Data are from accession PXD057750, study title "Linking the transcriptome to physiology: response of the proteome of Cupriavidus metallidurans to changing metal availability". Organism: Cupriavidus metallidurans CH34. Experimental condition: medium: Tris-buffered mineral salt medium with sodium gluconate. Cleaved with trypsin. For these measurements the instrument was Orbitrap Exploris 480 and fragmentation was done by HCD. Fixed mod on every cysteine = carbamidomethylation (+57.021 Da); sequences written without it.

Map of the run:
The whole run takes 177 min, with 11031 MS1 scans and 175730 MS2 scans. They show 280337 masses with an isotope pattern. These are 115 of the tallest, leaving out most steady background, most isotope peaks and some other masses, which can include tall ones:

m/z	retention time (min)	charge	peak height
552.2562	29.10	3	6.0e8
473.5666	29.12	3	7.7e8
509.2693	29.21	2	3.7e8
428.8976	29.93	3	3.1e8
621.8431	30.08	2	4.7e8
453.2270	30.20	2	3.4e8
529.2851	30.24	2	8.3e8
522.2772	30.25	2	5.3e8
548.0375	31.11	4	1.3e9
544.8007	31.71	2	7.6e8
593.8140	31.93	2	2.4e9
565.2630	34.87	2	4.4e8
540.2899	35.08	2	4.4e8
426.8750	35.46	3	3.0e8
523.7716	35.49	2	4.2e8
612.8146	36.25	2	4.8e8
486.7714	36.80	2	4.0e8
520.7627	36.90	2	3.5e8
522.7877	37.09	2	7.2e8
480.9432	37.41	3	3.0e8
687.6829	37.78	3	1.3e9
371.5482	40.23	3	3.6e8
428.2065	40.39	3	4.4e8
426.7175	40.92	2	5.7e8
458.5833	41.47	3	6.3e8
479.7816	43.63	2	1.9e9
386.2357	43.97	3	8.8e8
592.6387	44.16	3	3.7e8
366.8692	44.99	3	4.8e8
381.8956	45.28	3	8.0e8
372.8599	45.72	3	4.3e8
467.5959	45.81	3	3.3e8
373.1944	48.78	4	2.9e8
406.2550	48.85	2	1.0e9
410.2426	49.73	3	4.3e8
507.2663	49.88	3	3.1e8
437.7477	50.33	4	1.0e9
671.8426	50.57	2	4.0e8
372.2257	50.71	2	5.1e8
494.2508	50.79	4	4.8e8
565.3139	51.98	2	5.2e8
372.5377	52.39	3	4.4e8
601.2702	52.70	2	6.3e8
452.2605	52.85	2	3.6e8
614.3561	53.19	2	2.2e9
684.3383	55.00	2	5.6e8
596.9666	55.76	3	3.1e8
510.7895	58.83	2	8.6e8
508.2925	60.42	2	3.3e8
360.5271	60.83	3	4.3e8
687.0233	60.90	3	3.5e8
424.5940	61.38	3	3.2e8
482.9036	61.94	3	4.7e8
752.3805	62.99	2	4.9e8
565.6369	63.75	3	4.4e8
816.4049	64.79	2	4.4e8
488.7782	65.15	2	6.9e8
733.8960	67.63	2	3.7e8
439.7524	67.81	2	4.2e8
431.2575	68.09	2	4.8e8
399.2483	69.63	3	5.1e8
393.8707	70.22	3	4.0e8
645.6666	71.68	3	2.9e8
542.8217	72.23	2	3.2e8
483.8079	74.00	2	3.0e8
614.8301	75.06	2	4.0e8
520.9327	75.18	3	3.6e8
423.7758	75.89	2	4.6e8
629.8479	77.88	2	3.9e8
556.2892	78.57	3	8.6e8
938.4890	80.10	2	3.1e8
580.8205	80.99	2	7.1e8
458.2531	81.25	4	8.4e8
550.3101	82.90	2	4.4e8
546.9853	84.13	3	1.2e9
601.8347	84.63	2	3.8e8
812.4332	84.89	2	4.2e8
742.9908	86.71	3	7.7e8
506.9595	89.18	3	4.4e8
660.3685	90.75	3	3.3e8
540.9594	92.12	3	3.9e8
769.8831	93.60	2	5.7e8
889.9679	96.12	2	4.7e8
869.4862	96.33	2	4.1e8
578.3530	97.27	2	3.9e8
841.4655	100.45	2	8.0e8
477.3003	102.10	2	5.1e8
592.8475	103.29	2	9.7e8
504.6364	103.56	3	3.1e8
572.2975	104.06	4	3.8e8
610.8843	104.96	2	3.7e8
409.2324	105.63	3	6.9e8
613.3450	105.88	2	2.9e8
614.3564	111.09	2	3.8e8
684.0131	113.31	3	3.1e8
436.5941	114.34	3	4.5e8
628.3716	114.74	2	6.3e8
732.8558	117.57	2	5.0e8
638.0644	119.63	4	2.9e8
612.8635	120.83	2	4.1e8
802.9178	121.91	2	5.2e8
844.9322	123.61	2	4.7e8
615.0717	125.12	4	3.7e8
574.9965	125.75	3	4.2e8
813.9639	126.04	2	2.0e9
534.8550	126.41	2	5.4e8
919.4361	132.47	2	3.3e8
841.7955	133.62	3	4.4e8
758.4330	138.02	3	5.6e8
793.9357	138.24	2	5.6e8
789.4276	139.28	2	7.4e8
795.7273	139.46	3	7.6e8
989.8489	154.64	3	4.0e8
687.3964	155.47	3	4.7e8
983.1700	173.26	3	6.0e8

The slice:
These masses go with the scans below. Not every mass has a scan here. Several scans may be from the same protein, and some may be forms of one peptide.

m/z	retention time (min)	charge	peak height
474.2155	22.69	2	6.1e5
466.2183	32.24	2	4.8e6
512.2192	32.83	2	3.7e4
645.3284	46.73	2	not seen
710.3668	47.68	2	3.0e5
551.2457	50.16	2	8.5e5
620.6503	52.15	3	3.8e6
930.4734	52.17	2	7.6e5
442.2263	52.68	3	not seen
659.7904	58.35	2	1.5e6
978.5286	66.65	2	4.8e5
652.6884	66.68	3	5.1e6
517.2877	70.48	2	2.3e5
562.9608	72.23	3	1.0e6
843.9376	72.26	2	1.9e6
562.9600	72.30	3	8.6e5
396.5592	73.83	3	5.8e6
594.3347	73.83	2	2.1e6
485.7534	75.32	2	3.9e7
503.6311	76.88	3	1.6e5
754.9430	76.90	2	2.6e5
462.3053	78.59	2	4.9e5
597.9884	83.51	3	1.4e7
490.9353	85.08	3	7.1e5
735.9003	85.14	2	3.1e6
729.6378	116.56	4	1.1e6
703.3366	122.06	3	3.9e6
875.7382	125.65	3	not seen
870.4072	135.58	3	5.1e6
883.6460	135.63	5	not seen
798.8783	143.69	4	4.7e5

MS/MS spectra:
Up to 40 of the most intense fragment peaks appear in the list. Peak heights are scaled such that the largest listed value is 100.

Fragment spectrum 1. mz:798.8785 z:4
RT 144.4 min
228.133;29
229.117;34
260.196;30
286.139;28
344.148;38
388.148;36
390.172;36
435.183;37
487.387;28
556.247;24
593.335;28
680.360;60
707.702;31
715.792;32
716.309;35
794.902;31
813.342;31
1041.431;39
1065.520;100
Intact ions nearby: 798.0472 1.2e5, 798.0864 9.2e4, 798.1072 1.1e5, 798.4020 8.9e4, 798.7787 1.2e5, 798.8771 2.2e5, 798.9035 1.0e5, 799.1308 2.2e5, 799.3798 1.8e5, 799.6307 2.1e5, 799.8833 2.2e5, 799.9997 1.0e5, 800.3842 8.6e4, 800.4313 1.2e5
Peaks accounted for: 1065.520 (y10) | 680.360 (y6) | 1041.431 (b10) | 229.117 (internal VE) | 715.792 (b13++) | 813.342 (b8) | 260.196 (y2) | 228.133 (internal QV) | 286.139 (internal VEG) | 593.335 (y5)
Candidate peptides:
#1 VDSDATHSPMFNQVEGLWIGDNVSFADLK: very likely, 90%
Source protein: Phenylalanine--tRNA ligase alpha subunit (pheS, Q1LP76)

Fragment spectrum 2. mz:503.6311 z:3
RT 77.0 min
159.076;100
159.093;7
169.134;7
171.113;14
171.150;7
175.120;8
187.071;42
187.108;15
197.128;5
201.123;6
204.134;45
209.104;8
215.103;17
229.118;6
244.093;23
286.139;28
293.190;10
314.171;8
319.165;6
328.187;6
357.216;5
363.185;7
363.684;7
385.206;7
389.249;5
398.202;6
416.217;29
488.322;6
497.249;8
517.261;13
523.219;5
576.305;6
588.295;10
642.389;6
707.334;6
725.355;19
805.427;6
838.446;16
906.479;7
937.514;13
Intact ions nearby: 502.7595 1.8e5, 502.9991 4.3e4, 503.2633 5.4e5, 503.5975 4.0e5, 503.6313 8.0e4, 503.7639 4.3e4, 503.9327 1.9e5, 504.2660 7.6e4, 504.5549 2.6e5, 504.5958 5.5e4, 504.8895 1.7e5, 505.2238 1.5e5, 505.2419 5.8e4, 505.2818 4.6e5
Peaks accounted for: 293.190 (y5++) | 175.120 (y1) | 169.134 (a2) | 642.389 (y6) | 488.322 (y4) | 197.128 (b2) | 389.249 (y3) | 357.216 (y7++)
Candidate peptides:
#1 VPVSVVGASAGPVITR: very likely, 85%
Source protein: DNA translocase ftsK, DNA segregation ATPase (ftsK, Q1LMZ7)
Probable second peptide in the scan: DAGLDVVLHATPDGK/3 at m/z 503.26, with 187.071 (b2) | 204.134 (y2) | 244.093 (b3) | 517.261 (y5) | 588.295 (y6) | 725.355 (y7)

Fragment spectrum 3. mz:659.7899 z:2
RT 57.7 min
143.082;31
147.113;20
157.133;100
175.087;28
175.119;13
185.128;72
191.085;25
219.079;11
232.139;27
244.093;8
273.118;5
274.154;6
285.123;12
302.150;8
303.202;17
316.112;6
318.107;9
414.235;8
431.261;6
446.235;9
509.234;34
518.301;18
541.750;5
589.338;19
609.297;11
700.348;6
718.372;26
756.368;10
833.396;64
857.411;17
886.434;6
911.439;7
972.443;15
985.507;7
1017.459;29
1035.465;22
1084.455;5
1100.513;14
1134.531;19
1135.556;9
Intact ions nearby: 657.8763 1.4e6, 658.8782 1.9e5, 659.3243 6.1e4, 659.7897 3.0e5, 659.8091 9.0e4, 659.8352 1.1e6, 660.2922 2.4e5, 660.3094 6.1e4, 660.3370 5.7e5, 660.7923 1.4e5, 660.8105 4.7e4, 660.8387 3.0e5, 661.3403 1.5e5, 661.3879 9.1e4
Peaks accounted for: 232.139 (y2) | 191.085 (a2) | 857.411 (y7) | 972.443 (y8) | 1100.513 (y9) | 175.119 (y1) | 219.079 (b2) | 609.297 (y5) | 756.368 (y6) | 446.235 (y4) | 541.750 (y9-H2O++)
Candidate peptides:
#1 SMQDTFYVDGR: near certain, 99%
Source protein: Phenylalanine--tRNA ligase alpha subunit (pheS, Q1LP76)

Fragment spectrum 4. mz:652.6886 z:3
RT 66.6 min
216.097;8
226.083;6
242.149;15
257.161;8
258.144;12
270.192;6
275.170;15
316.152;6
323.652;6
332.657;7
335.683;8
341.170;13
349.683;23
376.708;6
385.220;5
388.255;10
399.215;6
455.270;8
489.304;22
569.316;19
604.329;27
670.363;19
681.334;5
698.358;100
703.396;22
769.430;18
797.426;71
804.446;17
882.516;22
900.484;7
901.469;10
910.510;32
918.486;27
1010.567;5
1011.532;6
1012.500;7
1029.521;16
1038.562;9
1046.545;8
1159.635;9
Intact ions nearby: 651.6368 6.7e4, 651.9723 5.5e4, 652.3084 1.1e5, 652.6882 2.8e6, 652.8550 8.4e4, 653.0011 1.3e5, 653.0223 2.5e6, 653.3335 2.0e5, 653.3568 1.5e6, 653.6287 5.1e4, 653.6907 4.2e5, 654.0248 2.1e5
Peaks accounted for: 698.358 (b6) | 797.426 (b7) | 910.510 (b8) | 918.486 (y8) | 604.329 (y5) | 349.683 (b6++) | 882.516 (a8) | 489.304 (y4) | 703.396 (y6) | 670.363 (a6) | 569.316 (b5) | 769.430 (a7) | 804.446 (y7) | 1029.521 (y9-NH3) | 242.149 (internal LQ) | 275.170 (y2) | 341.170 (b6-NH3++) | 258.144 (y2-NH3) | 901.469 (y8-NH3) | 388.255 (y3) | 1038.562 (b9) | 1159.635 (y10) | 257.161 (y2-H2O) | 1046.545 (y9) | 216.097 (internal NT) | 455.270 (b4) | 900.484 (y8-H2O) | 316.152 (internal TVD) | 399.215 (b7++) | 270.192 (b2) | 681.334 (b6-NH3) | 1010.567 (a9)
Candidate peptides:
#1 LRGQNEVLQNTVDTLQK: near certain, 99%
Source protein: Cell division coordinator CpoB (cpoB, Q1LJY0)

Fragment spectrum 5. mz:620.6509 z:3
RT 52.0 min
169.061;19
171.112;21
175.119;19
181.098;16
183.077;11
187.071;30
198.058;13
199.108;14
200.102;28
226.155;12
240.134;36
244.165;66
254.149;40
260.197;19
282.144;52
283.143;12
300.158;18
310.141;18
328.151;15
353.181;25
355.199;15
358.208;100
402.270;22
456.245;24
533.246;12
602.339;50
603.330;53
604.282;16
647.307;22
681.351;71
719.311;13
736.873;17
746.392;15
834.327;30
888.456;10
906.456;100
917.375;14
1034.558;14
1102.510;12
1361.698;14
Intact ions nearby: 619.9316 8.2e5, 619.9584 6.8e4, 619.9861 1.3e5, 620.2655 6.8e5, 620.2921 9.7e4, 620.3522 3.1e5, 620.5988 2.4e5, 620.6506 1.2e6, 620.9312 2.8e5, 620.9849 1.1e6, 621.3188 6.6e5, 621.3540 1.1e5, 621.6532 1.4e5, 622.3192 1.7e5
Peaks accounted for: 906.456 (y8) | 681.351 (y12++) | 282.144 (b3-H2O) | 187.071 (b2) | 353.181 (b4-H2O) | 456.245 (internal PTEK) | 402.270 (y4) | 169.061 (b2-H2O) | 260.197 (y2) | 310.141 (internal PTE-H2O) | 300.158 (b3) | 736.873 (y13-NH3++) | 328.151 (internal PTE) | 355.199 (internal EKP) | 1034.558 (y9) | 1361.698 (y12) | 888.456 (y8-H2O)
Candidate peptides:
#1 EGIAQPTEKPEYDAALK: very likely, 90%
Source protein: Cell division coordinator CpoB (cpoB, Q1LJY0)

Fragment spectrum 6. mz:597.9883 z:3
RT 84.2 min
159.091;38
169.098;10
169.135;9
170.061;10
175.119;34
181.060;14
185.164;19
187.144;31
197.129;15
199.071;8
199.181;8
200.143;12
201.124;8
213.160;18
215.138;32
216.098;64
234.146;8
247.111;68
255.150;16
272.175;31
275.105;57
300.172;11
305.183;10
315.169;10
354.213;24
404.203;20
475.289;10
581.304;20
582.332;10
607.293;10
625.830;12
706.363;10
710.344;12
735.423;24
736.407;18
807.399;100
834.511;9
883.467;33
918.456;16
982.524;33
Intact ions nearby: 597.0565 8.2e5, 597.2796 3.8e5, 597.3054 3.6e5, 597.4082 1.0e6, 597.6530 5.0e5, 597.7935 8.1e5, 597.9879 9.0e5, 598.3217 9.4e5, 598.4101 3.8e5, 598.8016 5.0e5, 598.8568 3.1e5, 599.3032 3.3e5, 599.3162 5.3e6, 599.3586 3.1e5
Peaks accounted for: 159.091 (W immonium) | 175.119 (y1) | 272.175 (a2) | 735.423 (y6) | 625.830 (y12++) | 300.172 (b2) | 834.511 (y7)
Candidate peptides:
#1 WLEISGSGQVHPNVLR: very likely, 90%
Source protein: Phenylalanine--tRNA ligase alpha subunit (pheS, Q1LP76)

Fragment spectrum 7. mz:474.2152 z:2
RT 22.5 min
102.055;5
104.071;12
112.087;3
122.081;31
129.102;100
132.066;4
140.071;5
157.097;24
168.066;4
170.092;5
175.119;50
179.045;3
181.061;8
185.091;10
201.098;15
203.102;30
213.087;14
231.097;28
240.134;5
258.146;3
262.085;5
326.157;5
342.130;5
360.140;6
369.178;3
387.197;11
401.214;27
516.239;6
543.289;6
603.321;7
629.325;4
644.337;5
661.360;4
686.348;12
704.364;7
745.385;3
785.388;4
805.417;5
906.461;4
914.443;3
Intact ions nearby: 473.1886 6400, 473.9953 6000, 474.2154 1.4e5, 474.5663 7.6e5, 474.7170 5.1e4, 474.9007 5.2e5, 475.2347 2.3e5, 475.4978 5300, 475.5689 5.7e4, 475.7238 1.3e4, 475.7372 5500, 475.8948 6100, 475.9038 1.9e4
Peaks accounted for: 175.119 (y1) | 401.214 (y3) | 686.348 (y6) | 516.239 (y4) | 102.055 (E immonium) | 262.085 (b2) | 342.130 (internal DPE) | 629.325 (y5) | 112.087 (R-NH3 immonium)
Candidate peptides:
#1 NM[Oxidation]GLDPER: near certain, 99%
Source protein: Phenylalanine--tRNA ligase alpha subunit (pheS, Q1LP76)

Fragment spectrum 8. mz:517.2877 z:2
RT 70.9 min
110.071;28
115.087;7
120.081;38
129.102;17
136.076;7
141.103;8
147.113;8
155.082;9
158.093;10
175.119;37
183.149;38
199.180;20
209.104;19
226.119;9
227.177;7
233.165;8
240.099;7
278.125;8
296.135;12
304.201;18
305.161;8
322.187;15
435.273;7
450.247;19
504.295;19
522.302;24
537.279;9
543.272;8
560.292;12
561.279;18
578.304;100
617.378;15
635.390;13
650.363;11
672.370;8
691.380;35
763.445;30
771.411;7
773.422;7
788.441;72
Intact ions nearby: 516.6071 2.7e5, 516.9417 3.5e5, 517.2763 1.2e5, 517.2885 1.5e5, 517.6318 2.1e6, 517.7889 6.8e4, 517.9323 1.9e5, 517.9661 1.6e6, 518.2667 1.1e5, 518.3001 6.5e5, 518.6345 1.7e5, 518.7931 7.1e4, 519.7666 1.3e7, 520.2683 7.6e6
Peaks accounted for: none
Candidate peptides: unidentified
Part of the spectrum fits: LLAHSIQPIQQFR/3 at m/z 517.63, with 175.119 (y1) | 227.177 (b2) | 322.187 (y2) | 435.273 (b4) | 450.247 (y3) | 522.302 (b5) | 578.304 (y4) | 635.390 (b6) | 763.445 (b7) | 788.441 (y6)

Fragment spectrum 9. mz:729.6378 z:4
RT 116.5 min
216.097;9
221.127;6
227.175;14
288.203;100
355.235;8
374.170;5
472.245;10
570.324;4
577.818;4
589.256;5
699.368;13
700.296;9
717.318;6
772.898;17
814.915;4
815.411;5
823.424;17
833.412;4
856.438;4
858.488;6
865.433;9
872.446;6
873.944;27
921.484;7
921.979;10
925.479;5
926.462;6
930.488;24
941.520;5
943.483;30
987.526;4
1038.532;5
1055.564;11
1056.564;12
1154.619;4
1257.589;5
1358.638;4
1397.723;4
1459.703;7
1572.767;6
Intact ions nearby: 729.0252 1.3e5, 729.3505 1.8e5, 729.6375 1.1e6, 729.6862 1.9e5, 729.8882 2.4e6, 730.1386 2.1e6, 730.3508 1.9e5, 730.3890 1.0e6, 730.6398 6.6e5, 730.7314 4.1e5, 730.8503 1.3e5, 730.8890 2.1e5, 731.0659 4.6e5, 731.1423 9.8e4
Peaks accounted for: 288.203 (y2) | 943.483 (b9) | 873.944 (y15++) | 930.488 (y16++) | 823.424 (y14++) | 772.898 (y13++) | 227.175 (b2) | 1056.564 (b10) | 921.979 (y16-NH3++) | 865.433 (y15-NH3++) | 216.097 (internal QS) | 355.235 (b3) | 921.484 (y16-H2O++) | 926.462 (b9-NH3) | 872.446 (b8) | 858.488 (y7) | 374.170 (internal STNA) | 815.411 (y14-NH3++ 13C) | 925.479 (b9-H2O) | 570.324 (b5) | 814.915 (y14-NH3++)
Candidate peptides:
#1 LIQSQSTNAILTTVNEVNMKPVMDLR: toss-up, 40%

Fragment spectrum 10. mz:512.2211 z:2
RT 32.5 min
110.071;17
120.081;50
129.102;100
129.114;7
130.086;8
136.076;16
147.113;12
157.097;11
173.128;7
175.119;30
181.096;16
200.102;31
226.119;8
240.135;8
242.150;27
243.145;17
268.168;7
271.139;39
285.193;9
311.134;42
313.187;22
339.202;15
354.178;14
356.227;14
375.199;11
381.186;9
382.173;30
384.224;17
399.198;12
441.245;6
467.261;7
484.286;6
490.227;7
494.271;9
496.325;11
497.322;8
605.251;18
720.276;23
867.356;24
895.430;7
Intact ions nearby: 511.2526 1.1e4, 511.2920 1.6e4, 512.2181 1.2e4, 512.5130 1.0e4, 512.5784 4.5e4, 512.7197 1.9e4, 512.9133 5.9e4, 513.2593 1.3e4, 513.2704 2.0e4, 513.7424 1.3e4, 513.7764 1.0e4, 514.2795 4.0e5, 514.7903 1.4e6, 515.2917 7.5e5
Peaks accounted for: 129.102 (a2) | 120.081 (F immonium) | 175.119 (y1) | 867.356 (y7) | 720.276 (y6) | 605.251 (y5) | 375.199 (y3) | 157.097 (b2) | 129.114 (R immonium) | 490.227 (y4)
Candidate peptides:
#1 GVFDDDEAR: near certain, 99%
Source protein: Cell division coordinator CpoB (cpoB, Q1LJY0)

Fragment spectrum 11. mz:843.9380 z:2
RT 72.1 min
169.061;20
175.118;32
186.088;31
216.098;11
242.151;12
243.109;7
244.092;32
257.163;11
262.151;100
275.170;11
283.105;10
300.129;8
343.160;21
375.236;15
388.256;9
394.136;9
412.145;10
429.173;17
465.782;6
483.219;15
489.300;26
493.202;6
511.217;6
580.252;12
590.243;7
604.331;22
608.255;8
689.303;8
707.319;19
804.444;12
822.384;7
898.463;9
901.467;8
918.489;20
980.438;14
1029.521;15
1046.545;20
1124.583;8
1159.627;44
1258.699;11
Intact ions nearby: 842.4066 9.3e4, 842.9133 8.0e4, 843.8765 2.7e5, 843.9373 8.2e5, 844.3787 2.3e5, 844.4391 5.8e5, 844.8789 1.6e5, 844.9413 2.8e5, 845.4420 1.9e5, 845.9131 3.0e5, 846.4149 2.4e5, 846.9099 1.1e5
Relative to scan 4, this peptide measures about 269.18 Da lighter. Shared peaks include scan 4's y2, y3, y4, y5, y7, y8, y9 and y10. Moved by the same mass: scan 4's b4 to 186.088 (b2 here), b5 to 300.129 (b3 here), b6 to 429.173 (b4 here).
Peaks accounted for: 1159.627 (y10) | 244.092 (internal NE) | 186.088 (b2) | 489.300 (y4) | 604.331 (y5) | 343.160 (internal NEV) | 169.061 (b2-NH3) | 1046.545 (y9) | 918.489 (y8) | 429.173 (b4) | 1029.521 (y9-NH3) | 804.444 (y7) | 242.151 (internal LQ) | 1258.699 (y11) | 257.163 (y2-H2O) | 275.170 (y2) | 216.098 (internal NT) | 412.145 (b4-NH3) | 283.105 (b3-NH3) | 388.256 (y3) | 901.467 (y8-NH3) | 300.129 (b3) | 243.109 (internal QN) | 511.217 (b5-NH3)
Candidate peptides:
#1 GQNEVLQNTVDTLQK: near certain, 99%
Source protein: Cell division coordinator CpoB (cpoB, Q1LJY0)

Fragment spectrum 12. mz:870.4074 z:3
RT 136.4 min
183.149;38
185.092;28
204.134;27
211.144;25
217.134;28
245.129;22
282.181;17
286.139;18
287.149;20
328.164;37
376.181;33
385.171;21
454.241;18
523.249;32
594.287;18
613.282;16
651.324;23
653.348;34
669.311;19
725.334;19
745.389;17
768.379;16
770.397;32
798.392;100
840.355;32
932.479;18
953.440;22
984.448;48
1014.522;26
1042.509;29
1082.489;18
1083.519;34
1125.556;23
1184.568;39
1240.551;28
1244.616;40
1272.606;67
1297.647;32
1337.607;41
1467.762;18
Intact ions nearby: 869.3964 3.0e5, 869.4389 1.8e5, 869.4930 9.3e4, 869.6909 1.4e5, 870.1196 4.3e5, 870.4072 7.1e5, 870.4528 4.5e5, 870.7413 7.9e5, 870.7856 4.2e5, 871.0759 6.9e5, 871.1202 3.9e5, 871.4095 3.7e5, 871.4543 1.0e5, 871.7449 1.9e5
Peaks accounted for: 798.392 (b6) | 1272.606 (b10) | 1337.607 (y13) | 1244.616 (a10) | 376.181 (y4) | 523.249 (y5) | 840.355 (y8) | 770.397 (a6) | 1042.509 (b8) | 1240.551 (y12) | 185.092 (internal PS) | 217.134 (internal FP-CO) | 204.134 (y2) | 1014.522 (a8) | 651.324 (b5) | 1125.556 (b9-H2O) | 953.440 (y9) | 245.129 (internal FP) | 385.171 (internal EPSA) | 287.149 (b2-NH3) | 669.311 (y13++) | 725.334 (y7) | 1082.489 (y10) | 594.287 (y6) | 613.282 (internal PSAEID)
Candidate peptides:
#1 FRPSYFPFTEPSAEIDMAFGN[Deamidated]GK: very likely, 95%
Source protein: Phenylalanine--tRNA ligase alpha subunit (pheS, Q1LP76)

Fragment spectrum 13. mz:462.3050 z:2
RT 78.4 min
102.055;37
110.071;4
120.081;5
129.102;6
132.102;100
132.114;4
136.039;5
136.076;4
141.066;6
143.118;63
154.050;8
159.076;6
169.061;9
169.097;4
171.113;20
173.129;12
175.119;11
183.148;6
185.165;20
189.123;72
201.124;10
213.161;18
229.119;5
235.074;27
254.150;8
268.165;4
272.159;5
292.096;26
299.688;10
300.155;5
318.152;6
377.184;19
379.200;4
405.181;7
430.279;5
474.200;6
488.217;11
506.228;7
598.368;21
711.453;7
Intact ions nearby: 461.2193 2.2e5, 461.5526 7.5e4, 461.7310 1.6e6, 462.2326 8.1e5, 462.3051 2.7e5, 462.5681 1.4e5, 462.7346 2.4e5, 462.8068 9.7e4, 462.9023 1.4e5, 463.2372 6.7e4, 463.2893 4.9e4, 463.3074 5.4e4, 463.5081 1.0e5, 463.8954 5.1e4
Peaks accounted for: 598.368 (y6) | 185.165 (a2) | 213.161 (b2) | 175.119 (y1) | 299.688 (y6++) | 711.453 (y7) | 430.279 (y4)
Candidate peptides:
#1 IVLPAVVGR: likely, 75%
Source protein: DNA translocase ftsK, DNA segregation ATPase (ftsK, Q1LMZ7), if the peptide is right

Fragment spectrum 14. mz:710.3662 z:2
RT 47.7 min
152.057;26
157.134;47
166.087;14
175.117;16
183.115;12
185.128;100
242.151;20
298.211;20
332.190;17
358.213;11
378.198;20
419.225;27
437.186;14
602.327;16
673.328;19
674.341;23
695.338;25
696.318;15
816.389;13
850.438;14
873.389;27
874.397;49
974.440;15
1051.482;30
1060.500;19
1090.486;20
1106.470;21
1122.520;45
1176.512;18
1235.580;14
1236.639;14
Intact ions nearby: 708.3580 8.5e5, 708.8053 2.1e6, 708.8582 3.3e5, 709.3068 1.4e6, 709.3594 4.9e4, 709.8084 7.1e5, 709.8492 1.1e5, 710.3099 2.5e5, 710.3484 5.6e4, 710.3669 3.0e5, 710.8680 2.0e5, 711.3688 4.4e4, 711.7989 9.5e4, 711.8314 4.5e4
Peaks accounted for: 185.128 (b2) | 157.134 (a2) | 1122.520 (y10) | 1051.482 (y9) | 419.225 (y4) | 695.338 (y6) | 298.211 (b3) | 332.190 (y3) | 1235.580 (y11)
Candidate peptides:
#1 IAIANNQFESGQK: near certain, 99%
Source protein: Cell division coordinator CpoB (cpoB, Q1LJY0)

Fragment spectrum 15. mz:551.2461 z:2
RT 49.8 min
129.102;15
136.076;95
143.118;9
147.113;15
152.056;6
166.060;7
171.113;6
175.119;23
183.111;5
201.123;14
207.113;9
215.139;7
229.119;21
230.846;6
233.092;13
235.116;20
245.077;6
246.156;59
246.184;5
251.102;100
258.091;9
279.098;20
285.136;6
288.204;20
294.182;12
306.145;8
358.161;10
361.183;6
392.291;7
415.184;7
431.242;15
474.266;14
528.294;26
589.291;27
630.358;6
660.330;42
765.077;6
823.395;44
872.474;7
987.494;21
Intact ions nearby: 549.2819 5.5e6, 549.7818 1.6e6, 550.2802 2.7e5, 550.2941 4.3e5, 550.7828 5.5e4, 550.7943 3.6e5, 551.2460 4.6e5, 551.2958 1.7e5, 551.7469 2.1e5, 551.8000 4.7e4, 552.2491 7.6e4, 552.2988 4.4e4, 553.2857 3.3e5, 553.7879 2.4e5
Peaks accounted for: 251.102 (a2) | 136.076 (Y immonium) | 246.156 (y2) | 823.395 (y7) | 660.330 (y6) | 589.291 (y5) | 175.119 (y1) | 229.119 (internal DL) | 279.098 (b2) | 474.266 (y4) | 201.123 (internal DL-CO) | 415.184 (internal ADLD) | 361.183 (y3)
Candidate peptides:
#1 DYYADLDAR: near certain, 99%
Source protein: Cell division coordinator CpoB (cpoB, Q1LJY0)

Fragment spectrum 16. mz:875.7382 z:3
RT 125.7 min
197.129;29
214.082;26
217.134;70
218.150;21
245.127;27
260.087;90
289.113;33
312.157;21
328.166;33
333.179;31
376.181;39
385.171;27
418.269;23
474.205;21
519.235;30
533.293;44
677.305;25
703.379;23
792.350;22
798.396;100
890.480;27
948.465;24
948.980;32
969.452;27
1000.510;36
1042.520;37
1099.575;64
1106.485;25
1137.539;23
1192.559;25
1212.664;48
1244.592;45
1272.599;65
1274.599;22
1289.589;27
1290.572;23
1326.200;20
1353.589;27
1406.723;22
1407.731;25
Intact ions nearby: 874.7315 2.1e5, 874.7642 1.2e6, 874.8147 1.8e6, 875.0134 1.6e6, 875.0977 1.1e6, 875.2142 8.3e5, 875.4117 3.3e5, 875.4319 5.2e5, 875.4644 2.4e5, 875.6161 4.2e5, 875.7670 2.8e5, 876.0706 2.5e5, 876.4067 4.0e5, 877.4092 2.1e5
Peaks accounted for: 798.396 (b6) | 1272.599 (b10) | 376.181 (y4) | 1042.520 (b8) | 969.452 (y9) | 385.171 (internal EPSA) | 1353.589 (y13) | 1192.559 (y12-CH4SO) | 677.305 (y13++) | 792.350 (y15++)
Candidate peptides:
#1 FRPSYFPFTEPSAEIDM[Oxidation]AFGN[Deamidated]GK: toss-up, 45%
Source protein: Phenylalanine--tRNA ligase alpha subunit (pheS, Q1LP76), if the peptide is right

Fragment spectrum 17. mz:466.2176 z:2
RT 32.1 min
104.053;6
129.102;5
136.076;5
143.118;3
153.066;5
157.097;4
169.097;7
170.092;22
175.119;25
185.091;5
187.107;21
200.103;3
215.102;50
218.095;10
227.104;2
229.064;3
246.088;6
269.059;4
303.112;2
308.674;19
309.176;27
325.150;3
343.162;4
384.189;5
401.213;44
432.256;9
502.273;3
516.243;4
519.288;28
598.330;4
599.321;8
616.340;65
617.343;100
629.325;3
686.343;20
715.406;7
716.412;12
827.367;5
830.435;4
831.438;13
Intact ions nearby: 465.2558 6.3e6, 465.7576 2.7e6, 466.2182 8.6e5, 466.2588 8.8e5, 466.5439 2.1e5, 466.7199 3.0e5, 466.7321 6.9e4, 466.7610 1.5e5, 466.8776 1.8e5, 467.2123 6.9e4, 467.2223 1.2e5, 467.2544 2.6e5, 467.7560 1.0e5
Relative to scan 7, this peptide measures about 16.00 Da lighter. The peaks in common include scan 7's y1, y3, y4, y5 and y6. Moved by the same mass: scan 7's b2 to 246.088.
Peaks accounted for: 401.213 (y3) | 175.119 (y1) | 686.343 (y6) | 218.095 (a2) | 104.053 (M immonium) | 246.088 (b2) | 384.189 (y3-NH3) | 516.243 (y4) | 629.325 (y5) | 229.064 (b2-NH3) | 303.112 (b3)
Candidate peptides:
#1 NMGLDPER: near certain, 99%
Source protein: Phenylalanine--tRNA ligase alpha subunit (pheS, Q1LP76)

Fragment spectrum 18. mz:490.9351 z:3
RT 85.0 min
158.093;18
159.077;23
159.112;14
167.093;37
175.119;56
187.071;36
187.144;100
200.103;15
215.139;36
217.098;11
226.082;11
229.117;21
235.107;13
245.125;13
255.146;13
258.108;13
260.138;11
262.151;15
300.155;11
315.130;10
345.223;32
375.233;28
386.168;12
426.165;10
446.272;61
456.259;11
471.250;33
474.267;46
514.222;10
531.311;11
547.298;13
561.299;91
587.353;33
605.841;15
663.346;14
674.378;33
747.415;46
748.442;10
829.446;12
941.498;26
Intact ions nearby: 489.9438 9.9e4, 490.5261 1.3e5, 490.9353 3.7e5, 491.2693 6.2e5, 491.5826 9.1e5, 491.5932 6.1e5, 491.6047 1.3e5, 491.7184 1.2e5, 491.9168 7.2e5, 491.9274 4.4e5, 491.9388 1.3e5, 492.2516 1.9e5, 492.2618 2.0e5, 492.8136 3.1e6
Peaks accounted for: 187.144 (a2) | 175.119 (y1) | 474.267 (y4) | 215.139 (b2) | 587.353 (y5) | 345.223 (y3) | 158.093 (y1-NH3) | 829.446 (y7) | 456.259 (y4-H2O) | 300.155 (internal LDA) | 315.130 (internal DAQ)
Candidate peptides:
#1 TLLDAQNQLEGLR: near certain, 99%
Source protein: Cell division coordinator CpoB (cpoB, Q1LJY0)
Probable second peptide in the scan: DAAQQADVLDALSR/3 at m/z 491.58, with 187.071 (b2) | 258.108 (b3) | 262.151 (y2) | 375.233 (y3) | 386.168 (b4) | 446.272 (y4) | 514.222 (b5) | 561.299 (y5) | 674.378 (y6)

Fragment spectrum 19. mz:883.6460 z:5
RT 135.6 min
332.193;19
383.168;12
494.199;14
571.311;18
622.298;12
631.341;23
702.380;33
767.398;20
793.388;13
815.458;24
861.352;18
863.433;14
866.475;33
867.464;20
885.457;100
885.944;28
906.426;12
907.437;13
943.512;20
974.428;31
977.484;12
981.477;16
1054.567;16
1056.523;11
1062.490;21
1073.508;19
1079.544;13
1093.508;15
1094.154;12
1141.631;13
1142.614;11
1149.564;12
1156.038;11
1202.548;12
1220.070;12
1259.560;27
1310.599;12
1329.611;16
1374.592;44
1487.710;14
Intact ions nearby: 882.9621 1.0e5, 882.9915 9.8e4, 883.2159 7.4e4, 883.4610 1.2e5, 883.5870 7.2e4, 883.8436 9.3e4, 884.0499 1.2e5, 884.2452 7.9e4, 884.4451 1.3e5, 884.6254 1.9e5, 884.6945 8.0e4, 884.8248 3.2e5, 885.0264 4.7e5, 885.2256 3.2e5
Peaks accounted for: none
Candidate peptides: none found

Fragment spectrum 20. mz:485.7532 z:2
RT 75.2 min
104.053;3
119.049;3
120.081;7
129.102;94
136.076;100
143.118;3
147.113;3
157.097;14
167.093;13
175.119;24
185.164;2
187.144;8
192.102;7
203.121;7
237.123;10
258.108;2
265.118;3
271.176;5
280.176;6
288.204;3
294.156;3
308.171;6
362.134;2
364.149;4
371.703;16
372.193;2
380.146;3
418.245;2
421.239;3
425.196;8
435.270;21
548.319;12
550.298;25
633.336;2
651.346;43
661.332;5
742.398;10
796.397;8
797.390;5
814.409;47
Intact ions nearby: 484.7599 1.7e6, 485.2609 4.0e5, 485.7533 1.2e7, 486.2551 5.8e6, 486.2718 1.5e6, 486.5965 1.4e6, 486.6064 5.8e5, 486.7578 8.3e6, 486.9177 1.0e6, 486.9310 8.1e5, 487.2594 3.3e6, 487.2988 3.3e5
Peaks accounted for: 136.076 (Y immonium) | 129.102 (a2) | 814.409 (y6) | 651.346 (y5) | 550.298 (y4) | 175.119 (y1) | 435.270 (y3) | 157.097 (b2) | 237.123 (internal YT-CO) | 120.081 (F immonium) | 797.390 (y6-NH3) | 271.176 (y2-NH3) | 364.149 (internal TDF) | 380.146 (internal YTD) | 265.118 (internal YT) | 288.204 (y2) | 633.336 (y5-H2O) | 362.134 (internal YTD-H2O) | 418.245 (y3-NH3)
Candidate peptides:
#1 GVYTDFLR: near certain, 99%
Source protein: Phenylalanine--tRNA ligase alpha subunit (pheS, Q1LP76)

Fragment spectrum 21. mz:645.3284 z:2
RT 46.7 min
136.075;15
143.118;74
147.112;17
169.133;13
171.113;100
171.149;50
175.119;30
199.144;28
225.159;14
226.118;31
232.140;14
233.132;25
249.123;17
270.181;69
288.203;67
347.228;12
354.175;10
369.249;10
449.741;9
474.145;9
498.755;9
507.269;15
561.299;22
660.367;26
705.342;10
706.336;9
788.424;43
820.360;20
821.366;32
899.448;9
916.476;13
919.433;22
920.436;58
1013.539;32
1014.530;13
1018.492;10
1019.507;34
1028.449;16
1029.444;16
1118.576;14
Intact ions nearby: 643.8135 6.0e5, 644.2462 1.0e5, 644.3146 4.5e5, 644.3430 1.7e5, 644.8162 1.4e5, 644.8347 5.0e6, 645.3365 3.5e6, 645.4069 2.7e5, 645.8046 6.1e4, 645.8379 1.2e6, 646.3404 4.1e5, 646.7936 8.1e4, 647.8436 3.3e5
Peaks accounted for: 788.424 (y7) | 1013.539 (y9) | 175.119 (y1) | 660.367 (y6) | 561.299 (y5) | 249.123 (a2) | 507.269 (y9++) | 232.140 (y2) | 916.476 (y8) | 354.175 (internal PQQ) | 899.448 (y8-NH3) | 449.741 (y8-H2O++) | 498.755 (y9-NH3++)
Candidate peptides:
#1 FEPQQVTVEGR: near certain, 99%
Source protein: Cell division coordinator CpoB (cpoB, Q1LJY0)
Probable second peptide in the scan: AVVVVDENDTVK/2 at m/z 644.34, with 147.112 (y1) | 171.113 (b2) | 270.181 (b3) | 347.228 (y3) | 369.249 (b4) | 705.342 (y6) | 919.433 (y8)

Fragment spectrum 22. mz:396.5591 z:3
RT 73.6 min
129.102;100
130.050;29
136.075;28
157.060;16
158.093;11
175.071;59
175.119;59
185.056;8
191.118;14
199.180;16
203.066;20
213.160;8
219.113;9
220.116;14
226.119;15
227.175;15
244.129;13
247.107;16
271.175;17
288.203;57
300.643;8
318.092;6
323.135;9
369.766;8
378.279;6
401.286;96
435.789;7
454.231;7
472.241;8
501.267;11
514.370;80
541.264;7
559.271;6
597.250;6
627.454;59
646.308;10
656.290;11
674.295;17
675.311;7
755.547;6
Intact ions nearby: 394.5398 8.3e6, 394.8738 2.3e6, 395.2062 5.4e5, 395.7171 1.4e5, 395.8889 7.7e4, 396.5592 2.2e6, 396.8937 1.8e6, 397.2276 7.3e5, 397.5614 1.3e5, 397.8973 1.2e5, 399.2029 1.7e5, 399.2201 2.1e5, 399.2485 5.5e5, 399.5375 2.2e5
Peaks accounted for: 401.286 (y3) | 514.370 (y4) | 627.454 (y5) | 175.071 (a2) | 175.119 (y1) | 288.203 (y2) | 203.066 (b2) | 271.175 (y2-NH3) | 674.295 (b6) | 199.180 (internal LL-CO) | 227.175 (internal LL) | 244.129 (internal DK) | 656.290 (b6-H2O) | 158.093 (y1-NH3) | 646.308 (a6) | 472.241 (internal DDKL) | 369.766 (y6-NH3++) | 185.056 (b2-H2O) | 435.789 (y7++) | 755.547 (y6) | 378.279 (y6++) | 318.092 (b3)
Candidate peptides:
#1 DSDDKLLLLR: near certain, 99%
Source protein: Phenylalanine--tRNA ligase alpha subunit (pheS, Q1LP76)

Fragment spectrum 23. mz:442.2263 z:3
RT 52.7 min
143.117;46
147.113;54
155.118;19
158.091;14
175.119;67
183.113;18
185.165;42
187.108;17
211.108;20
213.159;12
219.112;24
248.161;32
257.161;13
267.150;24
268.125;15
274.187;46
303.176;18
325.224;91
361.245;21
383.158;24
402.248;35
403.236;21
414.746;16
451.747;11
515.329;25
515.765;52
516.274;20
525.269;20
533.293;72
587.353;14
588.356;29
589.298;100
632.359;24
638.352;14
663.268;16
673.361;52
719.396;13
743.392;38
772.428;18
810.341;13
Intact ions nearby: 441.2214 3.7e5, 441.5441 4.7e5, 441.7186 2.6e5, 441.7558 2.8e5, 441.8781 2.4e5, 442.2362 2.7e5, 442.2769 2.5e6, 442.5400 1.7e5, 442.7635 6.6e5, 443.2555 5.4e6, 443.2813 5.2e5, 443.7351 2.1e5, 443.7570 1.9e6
Peaks accounted for: 589.298 (y9++) | 175.119 (y1) | 515.765 (y8++) | 274.187 (y2) | 402.248 (y3) | 515.329 (y4) | 267.150 (a2) | 158.091 (y1-NH3) | 257.161 (y2-NH3) | 810.341 (b6)
Candidate peptides:
#1 FFERDDIQVR: near certain, 99%
Source protein: Phenylalanine--tRNA ligase alpha subunit (pheS, Q1LP76)

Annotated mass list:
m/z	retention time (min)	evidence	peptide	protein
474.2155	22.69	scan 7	NM[Oxidation]GLDPER	pheS
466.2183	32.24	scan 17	NMGLDPER	pheS
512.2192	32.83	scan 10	GVFDDDEAR	cpoB
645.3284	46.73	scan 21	FEPQQVTVEGR	cpoB
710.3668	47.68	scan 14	IAIANNQFESGQK	cpoB
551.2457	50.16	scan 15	DYYADLDAR	cpoB
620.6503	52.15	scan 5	EGIAQPTEKPEYDAALK	cpoB
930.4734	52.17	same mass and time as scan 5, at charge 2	EGIAQPTEKPEYDAALK	cpoB
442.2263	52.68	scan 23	FFERDDIQVR	pheS
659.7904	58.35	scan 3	SMQDTFYVDGR	pheS
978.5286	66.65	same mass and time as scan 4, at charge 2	LRGQNEVLQNTVDTLQK	cpoB
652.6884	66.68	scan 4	LRGQNEVLQNTVDTLQK	cpoB
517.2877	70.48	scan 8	not assigned	-
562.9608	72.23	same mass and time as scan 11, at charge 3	GQNEVLQNTVDTLQK	cpoB
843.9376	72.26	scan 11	GQNEVLQNTVDTLQK	cpoB
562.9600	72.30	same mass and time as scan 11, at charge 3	GQNEVLQNTVDTLQK	cpoB
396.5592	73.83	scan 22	DSDDKLLLLR	pheS
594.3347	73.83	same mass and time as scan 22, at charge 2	DSDDKLLLLR	pheS
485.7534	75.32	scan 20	GVYTDFLR	pheS
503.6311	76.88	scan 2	VPVSVVGASAGPVITR	ftsK
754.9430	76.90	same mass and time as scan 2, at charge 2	VPVSVVGASAGPVITR	ftsK
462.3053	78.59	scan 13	IVLPAVVGR (uncertain)	ftsK, if the peptide is right
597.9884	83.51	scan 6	WLEISGSGQVHPNVLR	pheS
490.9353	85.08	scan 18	TLLDAQNQLEGLR	cpoB
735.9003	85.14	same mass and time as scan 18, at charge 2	TLLDAQNQLEGLR	cpoB
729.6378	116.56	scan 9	LIQSQSTNAILTTVNEVNMKPVMDLR (only a guess)	-
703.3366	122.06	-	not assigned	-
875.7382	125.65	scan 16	FRPSYFPFTEPSAEIDM[Oxidation]AFGN[Deamidated]GK (only a guess)	pheS, if the peptide is right
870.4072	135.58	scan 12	FRPSYFPFTEPSAEIDMAFGN[Deamidated]GK	pheS
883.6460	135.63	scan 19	not assigned	-
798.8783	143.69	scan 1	VDSDATHSPMFNQVEGLWIGDNVSFADLK	pheS

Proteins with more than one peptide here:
- Scans 1, 3, 6, 7, 12, 17, 20, 22 and 23: 8 peptides of Phenylalanine--tRNA ligase alpha subunit (pheS, Q1LP76). These scans cover residues 154-174, 211-247 and 249-305 of its 343 residues. Scan 16 may belong here too.
- Scans 4, 5, 10, 11, 14, 15, 18 and 21: 8 peptides of Cell division coordinator CpoB (cpoB, Q1LJY0). These scans cover residues 28-36, 63-75, 81-97, 101-109, 113-140 and 209-221 of its 252 residues.